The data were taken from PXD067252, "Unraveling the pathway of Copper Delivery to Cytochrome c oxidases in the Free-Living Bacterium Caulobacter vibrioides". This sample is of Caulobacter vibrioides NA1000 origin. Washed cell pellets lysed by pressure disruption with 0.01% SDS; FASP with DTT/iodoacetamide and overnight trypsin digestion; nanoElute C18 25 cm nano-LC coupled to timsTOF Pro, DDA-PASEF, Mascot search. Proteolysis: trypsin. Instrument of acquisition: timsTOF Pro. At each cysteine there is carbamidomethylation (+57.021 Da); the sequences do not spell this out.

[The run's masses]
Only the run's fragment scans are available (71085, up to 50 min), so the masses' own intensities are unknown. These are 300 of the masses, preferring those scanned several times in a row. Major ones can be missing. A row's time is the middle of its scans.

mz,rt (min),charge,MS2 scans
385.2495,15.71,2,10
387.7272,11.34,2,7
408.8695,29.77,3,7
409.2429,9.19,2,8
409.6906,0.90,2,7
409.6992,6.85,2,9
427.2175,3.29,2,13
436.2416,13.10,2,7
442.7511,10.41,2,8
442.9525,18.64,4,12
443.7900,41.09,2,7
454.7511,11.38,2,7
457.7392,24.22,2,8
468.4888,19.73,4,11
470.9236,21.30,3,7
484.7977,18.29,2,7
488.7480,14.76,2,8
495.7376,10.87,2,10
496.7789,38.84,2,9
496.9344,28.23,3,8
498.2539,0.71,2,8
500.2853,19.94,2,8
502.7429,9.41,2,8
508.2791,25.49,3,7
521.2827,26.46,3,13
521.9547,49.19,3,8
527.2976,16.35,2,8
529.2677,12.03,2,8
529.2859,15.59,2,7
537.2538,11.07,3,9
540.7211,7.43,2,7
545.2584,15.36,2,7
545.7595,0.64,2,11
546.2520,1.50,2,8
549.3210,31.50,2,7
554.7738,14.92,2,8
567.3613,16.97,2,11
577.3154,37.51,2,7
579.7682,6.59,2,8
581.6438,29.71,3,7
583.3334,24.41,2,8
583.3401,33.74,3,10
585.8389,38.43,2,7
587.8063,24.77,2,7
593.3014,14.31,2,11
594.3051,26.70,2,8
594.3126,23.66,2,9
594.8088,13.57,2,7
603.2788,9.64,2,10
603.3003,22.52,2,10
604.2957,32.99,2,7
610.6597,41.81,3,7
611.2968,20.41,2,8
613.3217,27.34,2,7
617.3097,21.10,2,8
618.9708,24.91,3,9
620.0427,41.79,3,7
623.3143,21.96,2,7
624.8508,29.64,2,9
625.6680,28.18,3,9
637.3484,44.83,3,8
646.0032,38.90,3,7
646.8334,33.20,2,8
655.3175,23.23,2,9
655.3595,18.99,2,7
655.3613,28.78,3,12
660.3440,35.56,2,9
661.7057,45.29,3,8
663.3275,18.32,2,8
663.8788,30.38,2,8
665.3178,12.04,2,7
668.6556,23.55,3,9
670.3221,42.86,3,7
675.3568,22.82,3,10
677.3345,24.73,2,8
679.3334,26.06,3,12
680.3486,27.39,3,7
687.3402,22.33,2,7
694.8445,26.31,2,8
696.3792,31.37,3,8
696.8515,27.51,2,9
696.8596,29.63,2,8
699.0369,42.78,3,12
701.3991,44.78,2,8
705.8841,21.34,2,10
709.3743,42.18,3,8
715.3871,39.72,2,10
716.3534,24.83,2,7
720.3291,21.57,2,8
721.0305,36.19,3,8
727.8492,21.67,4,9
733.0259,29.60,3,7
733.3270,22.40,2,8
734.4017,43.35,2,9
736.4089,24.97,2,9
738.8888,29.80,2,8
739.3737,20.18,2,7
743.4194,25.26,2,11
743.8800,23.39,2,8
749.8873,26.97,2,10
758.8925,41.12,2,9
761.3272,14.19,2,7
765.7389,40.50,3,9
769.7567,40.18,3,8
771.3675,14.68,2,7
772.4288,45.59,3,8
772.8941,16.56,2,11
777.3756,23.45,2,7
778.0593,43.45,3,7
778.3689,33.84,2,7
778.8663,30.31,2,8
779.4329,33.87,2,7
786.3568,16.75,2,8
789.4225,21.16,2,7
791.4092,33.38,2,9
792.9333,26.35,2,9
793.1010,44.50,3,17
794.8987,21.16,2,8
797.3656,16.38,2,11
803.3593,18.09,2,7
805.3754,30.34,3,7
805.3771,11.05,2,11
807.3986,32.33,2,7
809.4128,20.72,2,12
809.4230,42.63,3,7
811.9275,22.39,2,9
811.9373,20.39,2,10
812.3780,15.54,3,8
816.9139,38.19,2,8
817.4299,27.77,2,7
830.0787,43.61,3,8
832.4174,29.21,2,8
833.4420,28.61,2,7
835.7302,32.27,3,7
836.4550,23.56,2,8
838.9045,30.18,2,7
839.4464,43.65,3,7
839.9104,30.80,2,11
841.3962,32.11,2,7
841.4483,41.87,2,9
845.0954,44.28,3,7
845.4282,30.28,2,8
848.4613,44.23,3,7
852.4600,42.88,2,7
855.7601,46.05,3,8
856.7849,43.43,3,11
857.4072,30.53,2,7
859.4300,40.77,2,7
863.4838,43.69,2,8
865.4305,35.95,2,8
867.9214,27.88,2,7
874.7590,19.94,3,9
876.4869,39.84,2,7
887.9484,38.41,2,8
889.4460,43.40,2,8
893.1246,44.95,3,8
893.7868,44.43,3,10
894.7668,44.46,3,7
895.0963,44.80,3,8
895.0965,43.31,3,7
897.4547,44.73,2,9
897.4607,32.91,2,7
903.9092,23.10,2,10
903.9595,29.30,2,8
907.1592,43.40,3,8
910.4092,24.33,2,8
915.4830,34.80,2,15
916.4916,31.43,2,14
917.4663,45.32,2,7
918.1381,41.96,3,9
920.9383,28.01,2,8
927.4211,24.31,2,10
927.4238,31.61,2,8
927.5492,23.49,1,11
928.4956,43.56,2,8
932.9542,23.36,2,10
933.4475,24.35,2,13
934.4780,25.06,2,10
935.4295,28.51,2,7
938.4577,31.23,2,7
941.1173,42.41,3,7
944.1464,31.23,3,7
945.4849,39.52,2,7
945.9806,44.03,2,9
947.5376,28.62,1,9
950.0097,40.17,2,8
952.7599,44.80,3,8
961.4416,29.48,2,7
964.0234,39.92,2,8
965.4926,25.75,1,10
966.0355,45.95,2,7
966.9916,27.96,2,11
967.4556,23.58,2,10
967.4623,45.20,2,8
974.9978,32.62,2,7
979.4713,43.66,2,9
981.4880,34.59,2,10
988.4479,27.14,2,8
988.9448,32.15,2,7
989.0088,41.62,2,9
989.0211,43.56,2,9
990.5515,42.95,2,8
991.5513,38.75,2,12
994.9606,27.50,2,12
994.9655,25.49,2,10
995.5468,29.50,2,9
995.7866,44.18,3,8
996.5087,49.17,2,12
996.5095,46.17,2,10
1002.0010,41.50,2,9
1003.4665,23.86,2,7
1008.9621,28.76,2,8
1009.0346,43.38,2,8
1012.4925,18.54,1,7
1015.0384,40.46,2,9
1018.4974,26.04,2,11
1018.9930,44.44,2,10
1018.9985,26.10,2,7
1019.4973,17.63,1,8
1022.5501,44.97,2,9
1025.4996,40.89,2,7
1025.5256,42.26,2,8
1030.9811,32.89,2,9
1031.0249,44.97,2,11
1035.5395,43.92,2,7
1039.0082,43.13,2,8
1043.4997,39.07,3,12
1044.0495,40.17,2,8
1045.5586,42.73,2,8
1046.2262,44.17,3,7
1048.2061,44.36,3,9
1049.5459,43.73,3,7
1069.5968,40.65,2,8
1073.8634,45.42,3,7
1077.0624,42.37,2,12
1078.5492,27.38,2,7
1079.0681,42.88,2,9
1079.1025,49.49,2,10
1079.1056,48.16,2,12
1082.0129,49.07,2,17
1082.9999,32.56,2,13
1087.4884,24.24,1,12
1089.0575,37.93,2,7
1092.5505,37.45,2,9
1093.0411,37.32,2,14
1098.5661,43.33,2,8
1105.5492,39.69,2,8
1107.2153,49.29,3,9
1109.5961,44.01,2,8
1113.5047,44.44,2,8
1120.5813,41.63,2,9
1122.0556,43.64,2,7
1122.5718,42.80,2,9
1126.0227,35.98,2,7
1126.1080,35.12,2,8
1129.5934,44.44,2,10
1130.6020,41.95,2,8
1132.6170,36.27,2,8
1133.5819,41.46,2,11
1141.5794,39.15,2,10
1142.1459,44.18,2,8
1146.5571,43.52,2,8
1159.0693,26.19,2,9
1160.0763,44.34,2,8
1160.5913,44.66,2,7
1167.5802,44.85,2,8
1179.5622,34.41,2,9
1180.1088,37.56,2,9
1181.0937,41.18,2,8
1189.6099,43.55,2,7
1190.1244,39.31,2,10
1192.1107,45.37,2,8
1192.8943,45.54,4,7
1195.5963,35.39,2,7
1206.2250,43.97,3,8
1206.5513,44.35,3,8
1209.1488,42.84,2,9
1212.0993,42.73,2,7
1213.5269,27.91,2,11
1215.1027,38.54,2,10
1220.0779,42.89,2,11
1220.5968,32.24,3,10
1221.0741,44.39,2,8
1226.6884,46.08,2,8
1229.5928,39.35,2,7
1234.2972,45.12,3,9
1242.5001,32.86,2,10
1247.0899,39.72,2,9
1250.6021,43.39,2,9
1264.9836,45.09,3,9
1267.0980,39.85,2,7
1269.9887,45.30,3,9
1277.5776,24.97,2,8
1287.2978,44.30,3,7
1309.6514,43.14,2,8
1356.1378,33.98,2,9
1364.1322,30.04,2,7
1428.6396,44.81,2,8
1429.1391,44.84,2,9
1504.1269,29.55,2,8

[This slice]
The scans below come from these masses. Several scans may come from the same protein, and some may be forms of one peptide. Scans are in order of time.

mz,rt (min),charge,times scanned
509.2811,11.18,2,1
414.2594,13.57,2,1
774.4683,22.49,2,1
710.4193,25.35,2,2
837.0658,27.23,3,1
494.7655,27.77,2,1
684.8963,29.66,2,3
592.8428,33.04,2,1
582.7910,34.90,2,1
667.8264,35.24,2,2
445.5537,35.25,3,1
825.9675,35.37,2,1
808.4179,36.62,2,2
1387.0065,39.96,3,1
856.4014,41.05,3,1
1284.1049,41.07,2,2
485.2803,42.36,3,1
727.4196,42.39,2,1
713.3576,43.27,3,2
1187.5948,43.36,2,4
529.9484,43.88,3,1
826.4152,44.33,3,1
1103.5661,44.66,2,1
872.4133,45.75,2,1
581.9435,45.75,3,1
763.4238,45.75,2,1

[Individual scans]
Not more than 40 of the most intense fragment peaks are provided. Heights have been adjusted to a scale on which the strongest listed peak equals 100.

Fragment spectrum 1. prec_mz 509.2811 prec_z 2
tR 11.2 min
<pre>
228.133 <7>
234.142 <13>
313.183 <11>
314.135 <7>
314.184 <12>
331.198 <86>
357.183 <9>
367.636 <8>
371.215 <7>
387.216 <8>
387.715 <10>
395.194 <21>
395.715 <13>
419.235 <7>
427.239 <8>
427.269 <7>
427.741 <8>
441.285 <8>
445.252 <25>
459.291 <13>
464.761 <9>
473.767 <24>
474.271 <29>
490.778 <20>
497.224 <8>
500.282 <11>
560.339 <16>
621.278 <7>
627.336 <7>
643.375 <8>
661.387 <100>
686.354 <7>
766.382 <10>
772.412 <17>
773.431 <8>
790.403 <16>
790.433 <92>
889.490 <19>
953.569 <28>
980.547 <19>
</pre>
Best match: QVEKDLGTK, 0.30 / anything else, 0.70
Protein: Conjugal transfer protein TraI (B7Z12_00740, A0A258DEH5), if the peptide is right
Peak identities:
228.133,b2+
331.198,y6++
357.183,b3+
395.715,y7++
445.252,y8++
500.282,parent-H2O++
643.375,y6-H2O+
661.387,y6+
772.412,y7-H2O+
790.433,y7+
889.490,y8+

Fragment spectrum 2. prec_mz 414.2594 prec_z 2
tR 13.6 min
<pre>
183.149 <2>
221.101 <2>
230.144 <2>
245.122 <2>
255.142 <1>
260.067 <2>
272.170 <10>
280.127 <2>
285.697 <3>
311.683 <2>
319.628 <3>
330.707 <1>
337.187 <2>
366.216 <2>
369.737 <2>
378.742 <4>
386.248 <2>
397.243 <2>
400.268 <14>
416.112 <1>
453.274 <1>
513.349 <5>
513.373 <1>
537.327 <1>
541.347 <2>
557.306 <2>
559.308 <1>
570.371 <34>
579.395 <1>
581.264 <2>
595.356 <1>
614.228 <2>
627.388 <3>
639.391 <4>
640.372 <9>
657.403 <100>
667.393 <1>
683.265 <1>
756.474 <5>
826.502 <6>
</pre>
Best match: AVSGIKPR, 0.99
Protein: GTPase Obg/CgtA (cgtA, B8GYI7)
Peak identities:
255.142,y2-NH3+
272.170,y2+
369.737,y7-H2O++
378.742,y7++
400.268,y3+
513.349,y4+
570.371,y5+
639.391,y6-H2O+
640.372,y6-NH3+
657.403,y6+
756.474,y7+

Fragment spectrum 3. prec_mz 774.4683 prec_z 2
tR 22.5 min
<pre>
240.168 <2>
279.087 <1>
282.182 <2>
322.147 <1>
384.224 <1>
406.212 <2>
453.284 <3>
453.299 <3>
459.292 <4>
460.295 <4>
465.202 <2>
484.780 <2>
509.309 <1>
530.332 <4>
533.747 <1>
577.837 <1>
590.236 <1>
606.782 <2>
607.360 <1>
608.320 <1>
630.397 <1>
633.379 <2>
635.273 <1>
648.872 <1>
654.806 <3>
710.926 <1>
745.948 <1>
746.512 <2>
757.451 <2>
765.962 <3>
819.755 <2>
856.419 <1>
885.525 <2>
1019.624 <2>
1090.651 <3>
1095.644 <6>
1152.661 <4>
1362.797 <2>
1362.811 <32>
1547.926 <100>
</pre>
Best match: GKPLGPIQQVAPSKK, 0.99
Protein: DNA topoisomerase 4 subunit B (parE, O54479)
Peak identities:
384.224,internal APSK
453.284,b5+
459.292,y4+
530.332,y5+
633.379,y12++
745.948,y14++
757.451,y7+
765.962,parent-NH3++
885.525,y8+
1095.644,y10+
1152.661,y11+
1362.811,y13+
1547.926,parent+

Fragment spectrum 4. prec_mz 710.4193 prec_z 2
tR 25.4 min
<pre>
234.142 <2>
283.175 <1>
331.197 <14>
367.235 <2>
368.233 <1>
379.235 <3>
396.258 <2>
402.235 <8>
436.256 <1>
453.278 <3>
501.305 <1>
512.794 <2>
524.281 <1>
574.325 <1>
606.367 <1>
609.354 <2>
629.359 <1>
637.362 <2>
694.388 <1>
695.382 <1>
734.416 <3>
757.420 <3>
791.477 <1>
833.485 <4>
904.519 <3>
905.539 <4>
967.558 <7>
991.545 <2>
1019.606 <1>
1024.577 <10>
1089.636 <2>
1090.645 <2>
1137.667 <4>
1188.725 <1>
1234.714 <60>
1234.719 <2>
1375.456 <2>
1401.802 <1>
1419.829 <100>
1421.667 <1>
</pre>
Compared with scan 3, this peptide measures about 128.10 Da lighter. Recurring here: scan 3's b5+. Shifted by that mass: scan 3's y4+ to 331.197 (y3+ here), y5+ to 402.235 (y4+ here), y7+ to 629.359 (y6+ here), y8+ to 757.420 (y7+ here), y10+ to 967.558 (y9+ here).
Best match: GKPLGPIQQVAPSK, 0.99
Protein: DNA topoisomerase 4 subunit B (parE, O54479)
Peak identities:
234.142,y2+
283.175,b3+
331.197,y3+
379.235,b4-NH3+
396.258,b4+
402.235,y4+
436.256,b5-NH3+
453.278,b5+
501.305,y5+
512.794,y10++
609.354,y12-NH3++
629.359,y6+
637.362,b13++
757.420,y7+
791.477,b8+
967.558,y9+
1024.577,y10+
1089.636,b11+
1090.645,b11+ M+1
1137.667,y11+
1234.714,y12+
1419.829,parent+

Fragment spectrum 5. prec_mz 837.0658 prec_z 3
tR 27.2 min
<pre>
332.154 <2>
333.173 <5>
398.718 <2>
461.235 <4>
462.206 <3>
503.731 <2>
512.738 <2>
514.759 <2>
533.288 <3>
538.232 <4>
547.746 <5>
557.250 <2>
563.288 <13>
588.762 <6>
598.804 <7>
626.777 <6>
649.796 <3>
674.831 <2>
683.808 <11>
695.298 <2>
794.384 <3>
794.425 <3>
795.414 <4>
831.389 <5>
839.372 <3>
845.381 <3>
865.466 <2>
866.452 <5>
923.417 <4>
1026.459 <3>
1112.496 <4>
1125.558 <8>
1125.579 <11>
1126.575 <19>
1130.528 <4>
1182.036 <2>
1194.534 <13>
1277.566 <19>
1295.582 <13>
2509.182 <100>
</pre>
Best match: HLGEEEVETSTTAPYAPHVQADK, 0.99
Protein: histidine kinase (CCNA_03333, A0A0H3CD01)
Peak identities:
333.173,y3+
461.235,y4+
462.206,b8++
503.731,b9-H2O++
512.738,b9++
514.759,y9++
563.288,y10++
598.804,y11++
683.808,b13-H2O++
695.298,b6+
794.425,y7+
831.389,parent-NH3+++
865.466,y8+
923.417,b8+
1125.579,y10+
1182.036,b22++
1194.534,b11-H2O+
1295.582,b12-H2O+
2509.182,parent+

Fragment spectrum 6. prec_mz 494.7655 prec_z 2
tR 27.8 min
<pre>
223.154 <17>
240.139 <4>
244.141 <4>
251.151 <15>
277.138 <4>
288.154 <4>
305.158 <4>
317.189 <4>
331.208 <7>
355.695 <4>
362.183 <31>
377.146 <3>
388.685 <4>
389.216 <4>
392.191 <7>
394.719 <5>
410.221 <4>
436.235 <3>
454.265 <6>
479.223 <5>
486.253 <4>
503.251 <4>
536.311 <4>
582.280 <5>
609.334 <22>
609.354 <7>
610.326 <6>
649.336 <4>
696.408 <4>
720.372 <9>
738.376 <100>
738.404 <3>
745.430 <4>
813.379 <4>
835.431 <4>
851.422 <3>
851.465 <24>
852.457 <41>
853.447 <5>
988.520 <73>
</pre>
Best match: HLELSSFR, 0.90
Protein: histidine kinase (CCNA_03333, A0A0H3CD01)
Peak identities:
223.154,a2+
251.151,b2+
288.154,internal LSS
305.158,y2-NH3+
362.183,b3-H2O+
392.191,y3-NH3+
479.223,y4-NH3+
486.253,parent-NH3++
609.334,y5+
649.336,b6-H2O+
720.372,y6-H2O+
738.376,y6+
851.465,y7+
988.520,parent+

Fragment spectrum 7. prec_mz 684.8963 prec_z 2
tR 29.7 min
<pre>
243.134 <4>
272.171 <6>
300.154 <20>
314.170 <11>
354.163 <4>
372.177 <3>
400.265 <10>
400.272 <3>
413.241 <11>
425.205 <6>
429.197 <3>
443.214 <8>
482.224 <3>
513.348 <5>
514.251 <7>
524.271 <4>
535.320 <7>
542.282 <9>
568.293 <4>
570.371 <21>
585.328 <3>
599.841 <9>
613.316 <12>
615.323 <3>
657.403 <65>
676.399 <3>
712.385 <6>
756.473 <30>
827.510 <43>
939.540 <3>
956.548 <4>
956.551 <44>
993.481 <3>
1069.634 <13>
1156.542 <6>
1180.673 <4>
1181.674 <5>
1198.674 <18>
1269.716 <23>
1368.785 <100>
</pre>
Against scan 2, this peptide measures about 541.27 Da heavier. Shared peaks include scan 2's y2+, y3+, y4+, y5+, y6+ and y7+.
Best match: VAELEAVSGIKPR, 0.99
Protein: GTPase Obg/CgtA (cgtA, B8GYI7)
Peak identities:
243.134,internal EL
272.171,y2+
300.154,b3+
314.170,internal AEL
354.163,internal ELE-H2O
372.177,internal ELE
400.265,y3+
413.241,b4+
443.214,internal AELE
513.348,y4+
524.271,b5-H2O+
535.320,y10++
542.282,b5+
570.371,y5+
599.841,y11++
613.316,b6+
657.403,y6+
712.385,b7+
756.473,y7+
827.510,y8+
956.551,y9+
1069.634,y10+
1180.673,y11-H2O+
1181.674,y11-H2O+ M+1
1198.674,y11+
1269.716,y12+
1368.785,parent+

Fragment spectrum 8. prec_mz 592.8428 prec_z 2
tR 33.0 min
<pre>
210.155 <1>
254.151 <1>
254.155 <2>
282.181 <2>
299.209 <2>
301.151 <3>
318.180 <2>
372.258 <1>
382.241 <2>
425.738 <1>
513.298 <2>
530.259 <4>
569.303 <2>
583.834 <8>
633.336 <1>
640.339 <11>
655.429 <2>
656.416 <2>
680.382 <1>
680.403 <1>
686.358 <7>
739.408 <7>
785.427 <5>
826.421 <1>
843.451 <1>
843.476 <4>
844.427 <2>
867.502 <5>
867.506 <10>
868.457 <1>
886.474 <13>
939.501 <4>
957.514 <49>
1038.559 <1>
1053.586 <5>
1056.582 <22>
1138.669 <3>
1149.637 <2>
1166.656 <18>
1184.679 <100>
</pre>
Best match: unidentified

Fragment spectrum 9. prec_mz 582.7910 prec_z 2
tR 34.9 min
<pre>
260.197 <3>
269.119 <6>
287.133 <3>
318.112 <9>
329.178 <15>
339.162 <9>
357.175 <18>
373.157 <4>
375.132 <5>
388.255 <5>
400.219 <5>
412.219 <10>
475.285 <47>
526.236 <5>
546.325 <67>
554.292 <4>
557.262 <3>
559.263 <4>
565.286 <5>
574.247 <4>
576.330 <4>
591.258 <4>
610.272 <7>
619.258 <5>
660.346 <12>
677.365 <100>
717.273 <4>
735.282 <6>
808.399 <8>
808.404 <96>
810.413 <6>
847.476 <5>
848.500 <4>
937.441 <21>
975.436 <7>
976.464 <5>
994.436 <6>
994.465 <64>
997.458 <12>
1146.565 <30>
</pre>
Best match: GLGEMMASQLK, 0.99
Protein: DNA topoisomerase 4 subunit B (parE, O54479)
Peak identities:
260.197,y2+
287.133,internal ASQ
318.112,internal GEM
339.162,b4-H2O+
357.175,b4+
388.255,y3+
400.219,internal ASQL
475.285,y4+
546.325,y5+
591.258,a6+
619.258,b6+
660.346,y6-NH3+
677.365,y6+
808.404,y7+
937.441,y8+
976.464,y9-H2O+
994.465,y9+

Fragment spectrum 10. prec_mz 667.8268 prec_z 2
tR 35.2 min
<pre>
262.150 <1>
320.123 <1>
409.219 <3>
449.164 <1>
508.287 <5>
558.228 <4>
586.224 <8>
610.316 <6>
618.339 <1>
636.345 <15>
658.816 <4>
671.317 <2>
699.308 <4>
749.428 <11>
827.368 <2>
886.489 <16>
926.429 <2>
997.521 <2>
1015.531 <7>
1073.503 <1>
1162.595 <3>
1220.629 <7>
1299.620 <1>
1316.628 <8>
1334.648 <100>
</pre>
Best match: DGFEHLQVFSR, 0.99
Protein: DNA topoisomerase 4 subunit B (parE, O54479)
Peak identities:
262.150,y2+
320.123,b3+
409.219,y3+
449.164,b4+
508.287,y4+
558.228,a5+
586.224,b5+
610.316,y10++
618.339,y5-H2O+
636.345,y5+
658.816,parent-H2O++
671.317,a6+
699.308,b6+
749.428,y6+
827.368,b7+
886.489,y7+
926.429,b8+
997.521,y8-H2O+
1015.531,y8+
1073.503,b9+
1162.595,y9+
1334.648,parent+

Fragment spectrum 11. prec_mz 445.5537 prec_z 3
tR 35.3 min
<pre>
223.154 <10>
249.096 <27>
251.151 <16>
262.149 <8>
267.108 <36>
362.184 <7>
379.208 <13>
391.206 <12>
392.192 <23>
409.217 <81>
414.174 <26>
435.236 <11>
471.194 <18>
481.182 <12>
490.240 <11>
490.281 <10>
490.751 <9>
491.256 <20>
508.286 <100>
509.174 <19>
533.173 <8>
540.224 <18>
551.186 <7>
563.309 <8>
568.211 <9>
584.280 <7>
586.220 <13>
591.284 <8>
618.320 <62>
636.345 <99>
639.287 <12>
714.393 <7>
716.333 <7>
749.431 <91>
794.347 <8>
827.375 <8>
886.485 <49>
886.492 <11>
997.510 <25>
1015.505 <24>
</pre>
The same neutral mass as scan 10, in a different charge state and at about the same time. Recurring here: that scan's b5+, b7+, y2+, y3+, y4+, y5+, y6+ and y7+.
Best match: DGFEHLQVFSR, 0.99
Protein: DNA topoisomerase 4 subunit B (parE, O54479)
Peak identities:
223.154,internal HL-CO
249.096,internal EH-H2O
251.151,internal HL
262.149,y2+
267.108,internal EH
379.208,internal HLQ
391.206,y3-H2O+
392.192,y3-NH3+
409.217,y3+
414.174,internal FEH
435.236,y7-NH3++
471.194,internal GFEH
490.281,y4-H2O+
491.256,y4-NH3+
508.286,y4+
568.211,b5-H2O+
586.220,b5+
636.345,y5+
749.431,y6+
827.375,b7+
886.492,y7+
997.510,y8-H2O+

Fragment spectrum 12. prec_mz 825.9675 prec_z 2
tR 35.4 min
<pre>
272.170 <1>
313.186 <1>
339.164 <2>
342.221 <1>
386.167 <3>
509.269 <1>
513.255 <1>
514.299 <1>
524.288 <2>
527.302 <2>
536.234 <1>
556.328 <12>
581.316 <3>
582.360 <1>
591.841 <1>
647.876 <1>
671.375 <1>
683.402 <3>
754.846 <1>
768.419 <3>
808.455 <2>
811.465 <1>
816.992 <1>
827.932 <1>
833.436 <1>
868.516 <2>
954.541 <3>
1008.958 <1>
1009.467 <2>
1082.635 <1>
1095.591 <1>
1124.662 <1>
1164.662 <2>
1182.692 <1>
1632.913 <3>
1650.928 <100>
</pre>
Best match: EGVAIGAVAVIDQRPR, 0.99
Protein: histidine kinase (CCNA_03066, A0A0H3CC97)
Peak identities:
272.170,y2+
339.164,b4-H2O+
509.269,b6-H2O+
527.302,y9++
556.328,y4+
647.876,y12++
683.402,y13++
768.419,b9+
954.541,y8+
1095.591,b12+
1124.662,y10+
1164.662,y11-NH3+

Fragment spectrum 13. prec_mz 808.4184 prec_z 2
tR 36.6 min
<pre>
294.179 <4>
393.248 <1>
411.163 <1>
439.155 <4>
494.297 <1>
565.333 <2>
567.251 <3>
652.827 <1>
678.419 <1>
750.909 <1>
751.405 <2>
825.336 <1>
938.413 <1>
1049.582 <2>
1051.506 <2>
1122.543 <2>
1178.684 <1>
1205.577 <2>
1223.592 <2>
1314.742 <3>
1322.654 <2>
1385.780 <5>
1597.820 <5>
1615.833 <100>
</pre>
Best match: DDAHKEELLATVFK, 0.99
Protein: DNA topoisomerase 4 subunit B (parE, O54479)
Peak identities:
294.179,y2+
393.248,y3+
411.163,a4+
439.155,b4+
494.297,y4+
565.333,y5+
567.251,b5+
652.827,b12-H2O++
678.419,y6+
750.909,y13++
751.405,y13++ M+1
825.336,b7+
938.413,b8+
1049.582,y9+
1051.506,b9+
1122.543,b10+
1205.577,b11-H2O+
1223.592,b11+
1314.742,y11+
1322.654,b12+
1385.780,y12+
1615.833,parent+

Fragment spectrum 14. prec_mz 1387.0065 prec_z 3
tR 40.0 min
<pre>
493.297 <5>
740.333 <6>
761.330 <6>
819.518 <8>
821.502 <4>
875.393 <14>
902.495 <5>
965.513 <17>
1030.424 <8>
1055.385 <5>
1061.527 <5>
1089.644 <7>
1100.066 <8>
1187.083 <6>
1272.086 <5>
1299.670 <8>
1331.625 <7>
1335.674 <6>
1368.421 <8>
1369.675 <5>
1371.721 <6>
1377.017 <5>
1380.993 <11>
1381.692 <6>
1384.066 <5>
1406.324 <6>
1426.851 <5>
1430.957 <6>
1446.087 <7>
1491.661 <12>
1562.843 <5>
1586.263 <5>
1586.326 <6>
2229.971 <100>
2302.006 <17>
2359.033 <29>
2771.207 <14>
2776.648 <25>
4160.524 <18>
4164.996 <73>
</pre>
Best match: GHIAILTLNRPDAMNALGAPGDGDQVAAACEAINDDQDIR, 0.60 / anything else, 0.40
Protein: 3-hydroxybutyryl-CoA dehydratase (CCNA_02658, A0A0H3CCN9), if the peptide is right
Peak identities:
761.330,y6+
819.518,b8+
875.393,y7+
965.513,b19++
1089.644,b10+
1100.066,b22++
1299.670,b26++
1380.993,parent-H2O+++
1586.263,b32++
2229.971,y21+

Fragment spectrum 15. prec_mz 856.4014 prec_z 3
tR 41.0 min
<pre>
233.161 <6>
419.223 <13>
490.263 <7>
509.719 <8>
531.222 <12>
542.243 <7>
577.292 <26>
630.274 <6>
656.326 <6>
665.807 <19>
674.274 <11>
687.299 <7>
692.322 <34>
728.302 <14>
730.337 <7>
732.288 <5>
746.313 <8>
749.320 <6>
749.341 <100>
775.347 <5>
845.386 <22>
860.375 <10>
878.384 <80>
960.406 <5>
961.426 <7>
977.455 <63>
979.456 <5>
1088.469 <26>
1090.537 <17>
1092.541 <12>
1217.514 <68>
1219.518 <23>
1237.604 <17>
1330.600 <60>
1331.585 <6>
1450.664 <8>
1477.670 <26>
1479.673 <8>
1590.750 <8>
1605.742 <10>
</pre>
Best match: LADCAGSAVDGAELFIVEGDSAGGSAK, 0.99
Protein: DNA topoisomerase 4 subunit B (parE, O54479)
Peak identities:
419.223,y5+
490.263,y6+
531.222,b5+
577.292,y7+
692.322,y8+
728.302,b8-H2O+
746.313,b8+
749.341,y9+
845.386,b9+
860.375,y10-H2O+
878.384,y10+
960.406,b10+
977.455,y11+
1088.469,b12+
1090.537,y12+
1217.514,b13+
1237.604,y13+
1330.600,b14+
1477.670,b15+
1590.750,b16+

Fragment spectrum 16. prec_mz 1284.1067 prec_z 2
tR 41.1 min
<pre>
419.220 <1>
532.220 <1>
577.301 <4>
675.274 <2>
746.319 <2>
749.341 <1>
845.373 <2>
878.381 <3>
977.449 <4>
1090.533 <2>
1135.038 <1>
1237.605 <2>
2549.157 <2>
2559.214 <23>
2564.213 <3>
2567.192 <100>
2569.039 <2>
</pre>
Same neutral mass as scan 15, in a different charge state and at about the same time. The peaks in common include that scan's b9+, y5+, y7+, y9+, y10+, y11+, y12+ and y13+.
Best match: LADCAGSAVDGAELFIVEGDSAGGSAK, 0.90
Protein: DNA topoisomerase 4 subunit B (parE, O54479)
Peak identities:
419.220,y5+
577.301,y7+
675.274,b7+
746.319,b8+
749.341,y9+
845.373,b9+
878.381,y10+
977.449,y11+
1090.533,y12+
1237.605,y13+
2567.192,parent+

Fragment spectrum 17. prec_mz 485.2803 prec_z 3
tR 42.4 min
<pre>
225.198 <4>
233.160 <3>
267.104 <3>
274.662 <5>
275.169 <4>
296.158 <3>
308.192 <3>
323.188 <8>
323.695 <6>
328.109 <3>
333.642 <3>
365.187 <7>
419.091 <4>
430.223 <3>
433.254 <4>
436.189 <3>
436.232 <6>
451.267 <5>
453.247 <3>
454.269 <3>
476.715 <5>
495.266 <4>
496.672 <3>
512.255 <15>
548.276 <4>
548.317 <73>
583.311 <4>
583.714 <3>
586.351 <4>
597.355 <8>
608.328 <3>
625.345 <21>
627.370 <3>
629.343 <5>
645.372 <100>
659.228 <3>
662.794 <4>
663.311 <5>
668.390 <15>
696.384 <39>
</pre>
Best match: GGHLFLALPPLYR, 0.99
Protein: DNA topoisomerase 4 subunit B (parE, O54479)
Peak identities:
274.662,y4++
323.188,y5++
365.187,b4+
433.254,y3-H2O+
451.267,y3+
512.255,b5+
548.317,y4+
625.345,b6+
645.372,y5+
668.390,a7+
696.384,b7+

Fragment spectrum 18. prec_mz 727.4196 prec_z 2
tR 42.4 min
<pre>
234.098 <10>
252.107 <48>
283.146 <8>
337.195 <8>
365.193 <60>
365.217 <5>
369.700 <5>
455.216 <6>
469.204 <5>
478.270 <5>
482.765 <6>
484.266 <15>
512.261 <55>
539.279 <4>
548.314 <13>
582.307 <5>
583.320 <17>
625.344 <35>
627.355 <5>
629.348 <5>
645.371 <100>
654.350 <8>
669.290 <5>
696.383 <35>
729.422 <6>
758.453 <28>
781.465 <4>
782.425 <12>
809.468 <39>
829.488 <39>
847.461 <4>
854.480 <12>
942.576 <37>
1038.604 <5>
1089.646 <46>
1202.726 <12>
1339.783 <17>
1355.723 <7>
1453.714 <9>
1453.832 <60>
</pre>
Same neutral mass as scan 17, at another charge and at about the same time. Shared peaks include that scan's b4+, b5+, b6+, b7+, y4+ and y5+.
Best match: GGHLFLALPPLYR, 0.99
Protein: DNA topoisomerase 4 subunit B (parE, O54479)
Peak identities:
234.098,b3-H2O+
252.107,b3+
337.195,a4+
365.193,b4+
484.266,a5+
512.261,b5+
548.314,y4+
625.344,b6+
645.371,y5+
696.383,b7+
758.453,y6+
781.465,a8+
809.468,b8+
829.488,y7+
942.576,y8+
1089.646,y9+
1202.726,y10+
1339.783,y11+
1453.832,parent+

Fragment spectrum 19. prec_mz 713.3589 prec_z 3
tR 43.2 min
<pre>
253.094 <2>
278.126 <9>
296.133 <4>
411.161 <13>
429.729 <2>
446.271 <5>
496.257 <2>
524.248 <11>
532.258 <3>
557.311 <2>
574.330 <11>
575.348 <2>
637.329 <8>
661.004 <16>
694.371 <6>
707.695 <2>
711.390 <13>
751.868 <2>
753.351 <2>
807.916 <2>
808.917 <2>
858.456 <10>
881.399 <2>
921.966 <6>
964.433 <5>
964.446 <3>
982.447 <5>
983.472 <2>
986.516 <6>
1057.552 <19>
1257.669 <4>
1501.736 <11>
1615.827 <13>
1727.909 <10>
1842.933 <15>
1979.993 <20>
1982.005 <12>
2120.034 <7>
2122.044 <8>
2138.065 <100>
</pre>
Best match: SAHDIIDETVAQFHQITGR, 0.99
Protein: 2-nitropropane dioxygenase family protein (CCNA_01641, A0A0H3C7X3)
Peak identities:
253.094,internal HD
278.126,b3-H2O+
296.133,b3+
411.161,b4+
429.729,y7++
446.271,y4+
524.248,b5+
532.258,b10-H2O++
574.330,y5+
637.329,b6+
711.390,y6+
807.916,y14++
858.456,y7+
881.399,b8+
921.966,y16++
964.433,b9-H2O+
982.447,b9+
986.516,y8+
1057.552,y9+
1257.669,y11+
1501.736,y13+
1727.909,y15+
1842.933,y16+
1979.993,y17+
2138.065,parent+

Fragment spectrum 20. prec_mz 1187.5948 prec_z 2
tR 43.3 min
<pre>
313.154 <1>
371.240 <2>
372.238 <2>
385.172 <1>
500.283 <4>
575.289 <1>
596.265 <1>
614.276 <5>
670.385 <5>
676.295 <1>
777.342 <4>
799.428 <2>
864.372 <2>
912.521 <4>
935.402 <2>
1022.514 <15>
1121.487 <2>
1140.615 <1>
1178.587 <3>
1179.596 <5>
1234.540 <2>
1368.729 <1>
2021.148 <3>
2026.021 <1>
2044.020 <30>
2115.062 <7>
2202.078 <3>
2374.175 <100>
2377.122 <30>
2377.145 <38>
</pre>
Best match: TASAPGEYSAADIEVLEGLEPVR, 0.99
Protein: DNA topoisomerase 4 subunit B (parE, O54479)
Peak identities:
313.154,b4-H2O+
371.240,y3+
500.283,y4+
596.265,b7-H2O+
614.276,b7+
670.385,y6+
777.342,b8+
799.428,y7+
864.372,b9+
912.521,y8+
935.402,b10+
1022.514,y19++
1121.487,b12+
1140.615,y10+
1178.587,parent-H2O++
1234.540,b13+
1368.729,y12+
2026.021,y19-H2O+
2044.020,y19+
2115.062,y20+
2202.078,y21+
2374.175,parent+

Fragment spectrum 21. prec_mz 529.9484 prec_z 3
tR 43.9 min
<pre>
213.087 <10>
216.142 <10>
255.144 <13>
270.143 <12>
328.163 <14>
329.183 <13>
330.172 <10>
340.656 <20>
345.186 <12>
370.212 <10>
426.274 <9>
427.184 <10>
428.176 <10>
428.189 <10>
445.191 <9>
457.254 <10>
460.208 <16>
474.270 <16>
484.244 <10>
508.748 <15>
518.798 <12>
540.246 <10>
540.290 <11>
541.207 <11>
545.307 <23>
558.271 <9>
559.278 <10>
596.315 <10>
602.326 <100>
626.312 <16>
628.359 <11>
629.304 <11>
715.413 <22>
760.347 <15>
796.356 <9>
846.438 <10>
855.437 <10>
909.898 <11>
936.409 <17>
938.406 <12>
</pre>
Best match: ELSDLMLALGAQAGAK, 0.90
Protein: DNA topoisomerase 4 subunit B (parE, O54479)
Peak identities:
328.163,internal GAQA
329.183,y4-NH3+
330.172,b3+
370.212,internal LGAQ
427.184,b4-H2O+
445.191,b4+
474.270,y5+
545.307,y6+
558.271,b5+
602.326,y7+
715.413,y8+
855.437,b8-H2O+

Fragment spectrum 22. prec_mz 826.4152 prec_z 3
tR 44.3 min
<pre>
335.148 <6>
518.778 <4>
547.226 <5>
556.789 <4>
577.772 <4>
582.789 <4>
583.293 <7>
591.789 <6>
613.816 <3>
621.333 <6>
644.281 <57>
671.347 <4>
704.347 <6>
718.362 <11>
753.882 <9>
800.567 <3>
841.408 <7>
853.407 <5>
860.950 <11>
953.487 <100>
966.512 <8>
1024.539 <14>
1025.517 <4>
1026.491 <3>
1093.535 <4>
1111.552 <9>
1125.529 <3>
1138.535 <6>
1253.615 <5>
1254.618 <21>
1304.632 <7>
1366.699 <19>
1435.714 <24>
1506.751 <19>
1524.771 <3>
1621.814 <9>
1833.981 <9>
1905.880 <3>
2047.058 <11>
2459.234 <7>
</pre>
Best match: DRYVGYVLSEALSAPVLPPDCR, 0.90
Protein: NlpC/P60 family protein (CCNA_03031, A0A0H3CC60)
Peak identities:
335.148,y2+
547.226,y4+
582.789,b10-H2O++
591.789,b10++
644.281,y5+
704.347,y13-NH3++
718.362,b13-H2O++
753.882,b14-H2O++
853.407,b7+
860.950,b16++
953.487,y8+
966.512,b8+
1024.539,y9+
1093.535,y10-H2O+
1111.552,y10+
1253.615,b11+
1366.699,b12+
1435.714,b13-H2O+
1506.751,b14-H2O+
1524.771,b14+
1621.814,b15+
1833.981,b17+

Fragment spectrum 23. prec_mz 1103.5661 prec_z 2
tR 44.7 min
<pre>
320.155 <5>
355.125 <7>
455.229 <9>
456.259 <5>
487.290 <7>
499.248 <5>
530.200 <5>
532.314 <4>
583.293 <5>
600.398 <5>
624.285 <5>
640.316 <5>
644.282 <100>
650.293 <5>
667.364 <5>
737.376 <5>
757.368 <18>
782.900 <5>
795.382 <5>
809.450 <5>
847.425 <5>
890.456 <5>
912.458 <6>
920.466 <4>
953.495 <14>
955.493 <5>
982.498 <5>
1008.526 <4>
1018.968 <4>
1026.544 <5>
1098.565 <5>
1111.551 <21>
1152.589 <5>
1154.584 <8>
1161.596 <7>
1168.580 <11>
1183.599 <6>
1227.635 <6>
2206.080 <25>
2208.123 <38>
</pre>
Against scan 22, this peptide measures about 271.11 Da lighter. Shared peaks include that scan's y5+, y8+ and y10+. Shifted by that mass: scan 22's b11+ to 982.498 (b9+ here).
Best match: YVGYVLSEALSAPVLPPDCR, 0.90
Protein: NlpC/P60 family protein (CCNA_03031, A0A0H3CC60)
Peak identities:
320.155,b3+
530.200,y4-NH3+
644.282,y5+
757.368,y6+
953.495,y8+
982.498,b9+
1111.551,y10+

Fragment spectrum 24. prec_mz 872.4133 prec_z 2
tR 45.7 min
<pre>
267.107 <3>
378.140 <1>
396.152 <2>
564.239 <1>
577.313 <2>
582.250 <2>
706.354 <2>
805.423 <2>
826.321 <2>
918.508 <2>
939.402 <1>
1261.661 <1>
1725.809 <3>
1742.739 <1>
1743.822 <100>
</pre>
Best match: HEESVEDLVETLMGR, 0.99
Protein: DNA topoisomerase 4 subunit B (parE, O54479)
Peak identities:
267.107,b2+
378.140,b3-H2O+
396.152,b3+
564.239,b5-H2O+
577.313,y5+
582.250,b5+
706.354,y6+
805.423,y7+
826.321,b7+
918.508,y8+
939.402,b8+
1743.822,parent+

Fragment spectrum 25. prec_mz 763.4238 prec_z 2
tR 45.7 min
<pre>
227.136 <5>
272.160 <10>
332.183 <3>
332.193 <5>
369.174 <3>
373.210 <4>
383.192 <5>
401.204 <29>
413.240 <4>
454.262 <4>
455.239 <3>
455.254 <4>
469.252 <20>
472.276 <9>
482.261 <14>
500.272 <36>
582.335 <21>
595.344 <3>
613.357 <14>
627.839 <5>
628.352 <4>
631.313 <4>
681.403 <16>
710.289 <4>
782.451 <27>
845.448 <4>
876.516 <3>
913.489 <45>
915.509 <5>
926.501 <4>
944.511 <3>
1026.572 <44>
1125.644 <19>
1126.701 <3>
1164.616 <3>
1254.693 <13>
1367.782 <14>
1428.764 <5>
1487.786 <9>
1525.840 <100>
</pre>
Best match: SALEVIMTVLHAGGK, 0.99
Protein: DNA topoisomerase 4 subunit B (parE, O54479)
Peak identities:
272.160,b3+
332.193,y4+
373.210,a4+
383.192,b4-H2O+
401.204,b4+
413.240,internal ALEV
469.252,y5+
472.276,a5+
482.261,b5-H2O+
500.272,b5+
582.335,y6+
595.344,b6-H2O+
613.357,b6+
627.839,y12++
681.403,y7+
782.451,y8+
845.448,b8+
913.489,y9+
926.501,b9-H2O+
944.511,b9+
1026.572,y10+
1125.644,y11+
1254.693,y12+
1367.782,y13+
1525.840,parent+

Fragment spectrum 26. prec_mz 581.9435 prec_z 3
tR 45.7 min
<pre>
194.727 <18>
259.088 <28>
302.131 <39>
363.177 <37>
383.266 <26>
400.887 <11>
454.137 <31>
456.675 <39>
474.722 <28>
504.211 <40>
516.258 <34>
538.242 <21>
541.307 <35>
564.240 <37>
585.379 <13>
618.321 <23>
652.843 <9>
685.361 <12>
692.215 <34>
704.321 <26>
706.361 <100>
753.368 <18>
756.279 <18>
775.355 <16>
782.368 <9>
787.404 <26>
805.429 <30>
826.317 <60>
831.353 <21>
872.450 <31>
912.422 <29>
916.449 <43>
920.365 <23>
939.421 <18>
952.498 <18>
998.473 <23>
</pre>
The same neutral mass as scan 24, in a different charge state and at about the same time. Shared peaks include that scan's b7+, b8+, y6+ and y7+.
Best match: HEESVEDLVETLMGR, 0.90
Protein: DNA topoisomerase 4 subunit B (parE, O54479)
Peak identities:
363.177,y3+
564.240,b5-H2O+
706.361,y6+
787.404,y7-H2O+
805.429,y7+
826.317,b7+
939.421,b8+

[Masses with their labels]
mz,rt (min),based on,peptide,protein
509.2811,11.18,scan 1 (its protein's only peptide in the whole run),QVEKDLGTK (only a guess),"Conjugal transfer protein TraI (A0A258DEH5), if the peptide is right (rests on one peptide)"
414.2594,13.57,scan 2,AVSGIKPR,cgtA
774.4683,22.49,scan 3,GKPLGPIQQVAPSKK,parE
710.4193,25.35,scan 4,GKPLGPIQQVAPSK,parE
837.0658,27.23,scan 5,HLGEEEVETSTTAPYAPHVQADK,histidine kinase (A0A0H3CD01)
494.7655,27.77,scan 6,HLELSSFR,histidine kinase (A0A0H3CD01)
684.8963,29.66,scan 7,VAELEAVSGIKPR,cgtA
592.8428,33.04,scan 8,unknown,-
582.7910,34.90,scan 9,GLGEMMASQLK,parE
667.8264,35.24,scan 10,DGFEHLQVFSR,parE
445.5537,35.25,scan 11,DGFEHLQVFSR,parE
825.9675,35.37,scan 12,EGVAIGAVAVIDQRPR,histidine kinase (A0A0H3CC97)
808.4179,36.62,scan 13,DDAHKEELLATVFK,parE
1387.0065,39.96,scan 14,GHIAILTLNRPDAMNALGAPGDGDQVAAACEAINDDQDIR (uncertain),"3-hydroxybutyryl-CoA dehydratase (A0A0H3CCN9), if the peptide is right"
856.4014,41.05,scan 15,LADCAGSAVDGAELFIVEGDSAGGSAK,parE
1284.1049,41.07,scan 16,LADCAGSAVDGAELFIVEGDSAGGSAK,parE
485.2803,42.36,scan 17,GGHLFLALPPLYR,parE
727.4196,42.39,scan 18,GGHLFLALPPLYR,parE
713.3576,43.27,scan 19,SAHDIIDETVAQFHQITGR,2-nitropropane dioxygenase family protein (A0A0H3C7X3)
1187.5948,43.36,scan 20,TASAPGEYSAADIEVLEGLEPVR,parE
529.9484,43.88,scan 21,ELSDLMLALGAQAGAK,parE
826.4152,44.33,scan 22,DRYVGYVLSEALSAPVLPPDCR,NlpC/P60 family protein (A0A0H3CC60)
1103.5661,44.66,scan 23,YVGYVLSEALSAPVLPPDCR,NlpC/P60 family protein (A0A0H3CC60)
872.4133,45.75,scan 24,HEESVEDLVETLMGR,parE
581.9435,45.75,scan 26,HEESVEDLVETLMGR,parE
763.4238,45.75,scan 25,SALEVIMTVLHAGGK,parE

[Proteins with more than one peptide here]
- Scans 2 and 7: 2 peptides of GTPase Obg/CgtA (cgtA, B8GYI7). These scans cover residues 294-306 of its 354 residues.
- Scans 3, 4, 9, 10, 11, 13, 15, 16, 17, 18, 20, 21, 24, 25 and 26: 11 peptides of DNA topoisomerase 4 subunit B (parE, O54479). These scans cover residues 48-70, 139-153, 187-212, 466-492, 525-540, 582-594, 606-619, 630-640 and 659-673 of its 695 residues.
- Scans 5 and 6: 2 peptides of histidine kinase (CCNA_03333, A0A0H3CD01). These scans cover residues 359-366 and 655-677 of its 797 residues.
- Scans 22 and 23: 2 peptides of NlpC/P60 family protein (CCNA_03031, A0A0H3CC60). These scans cover residues 81-102 of its 279 residues.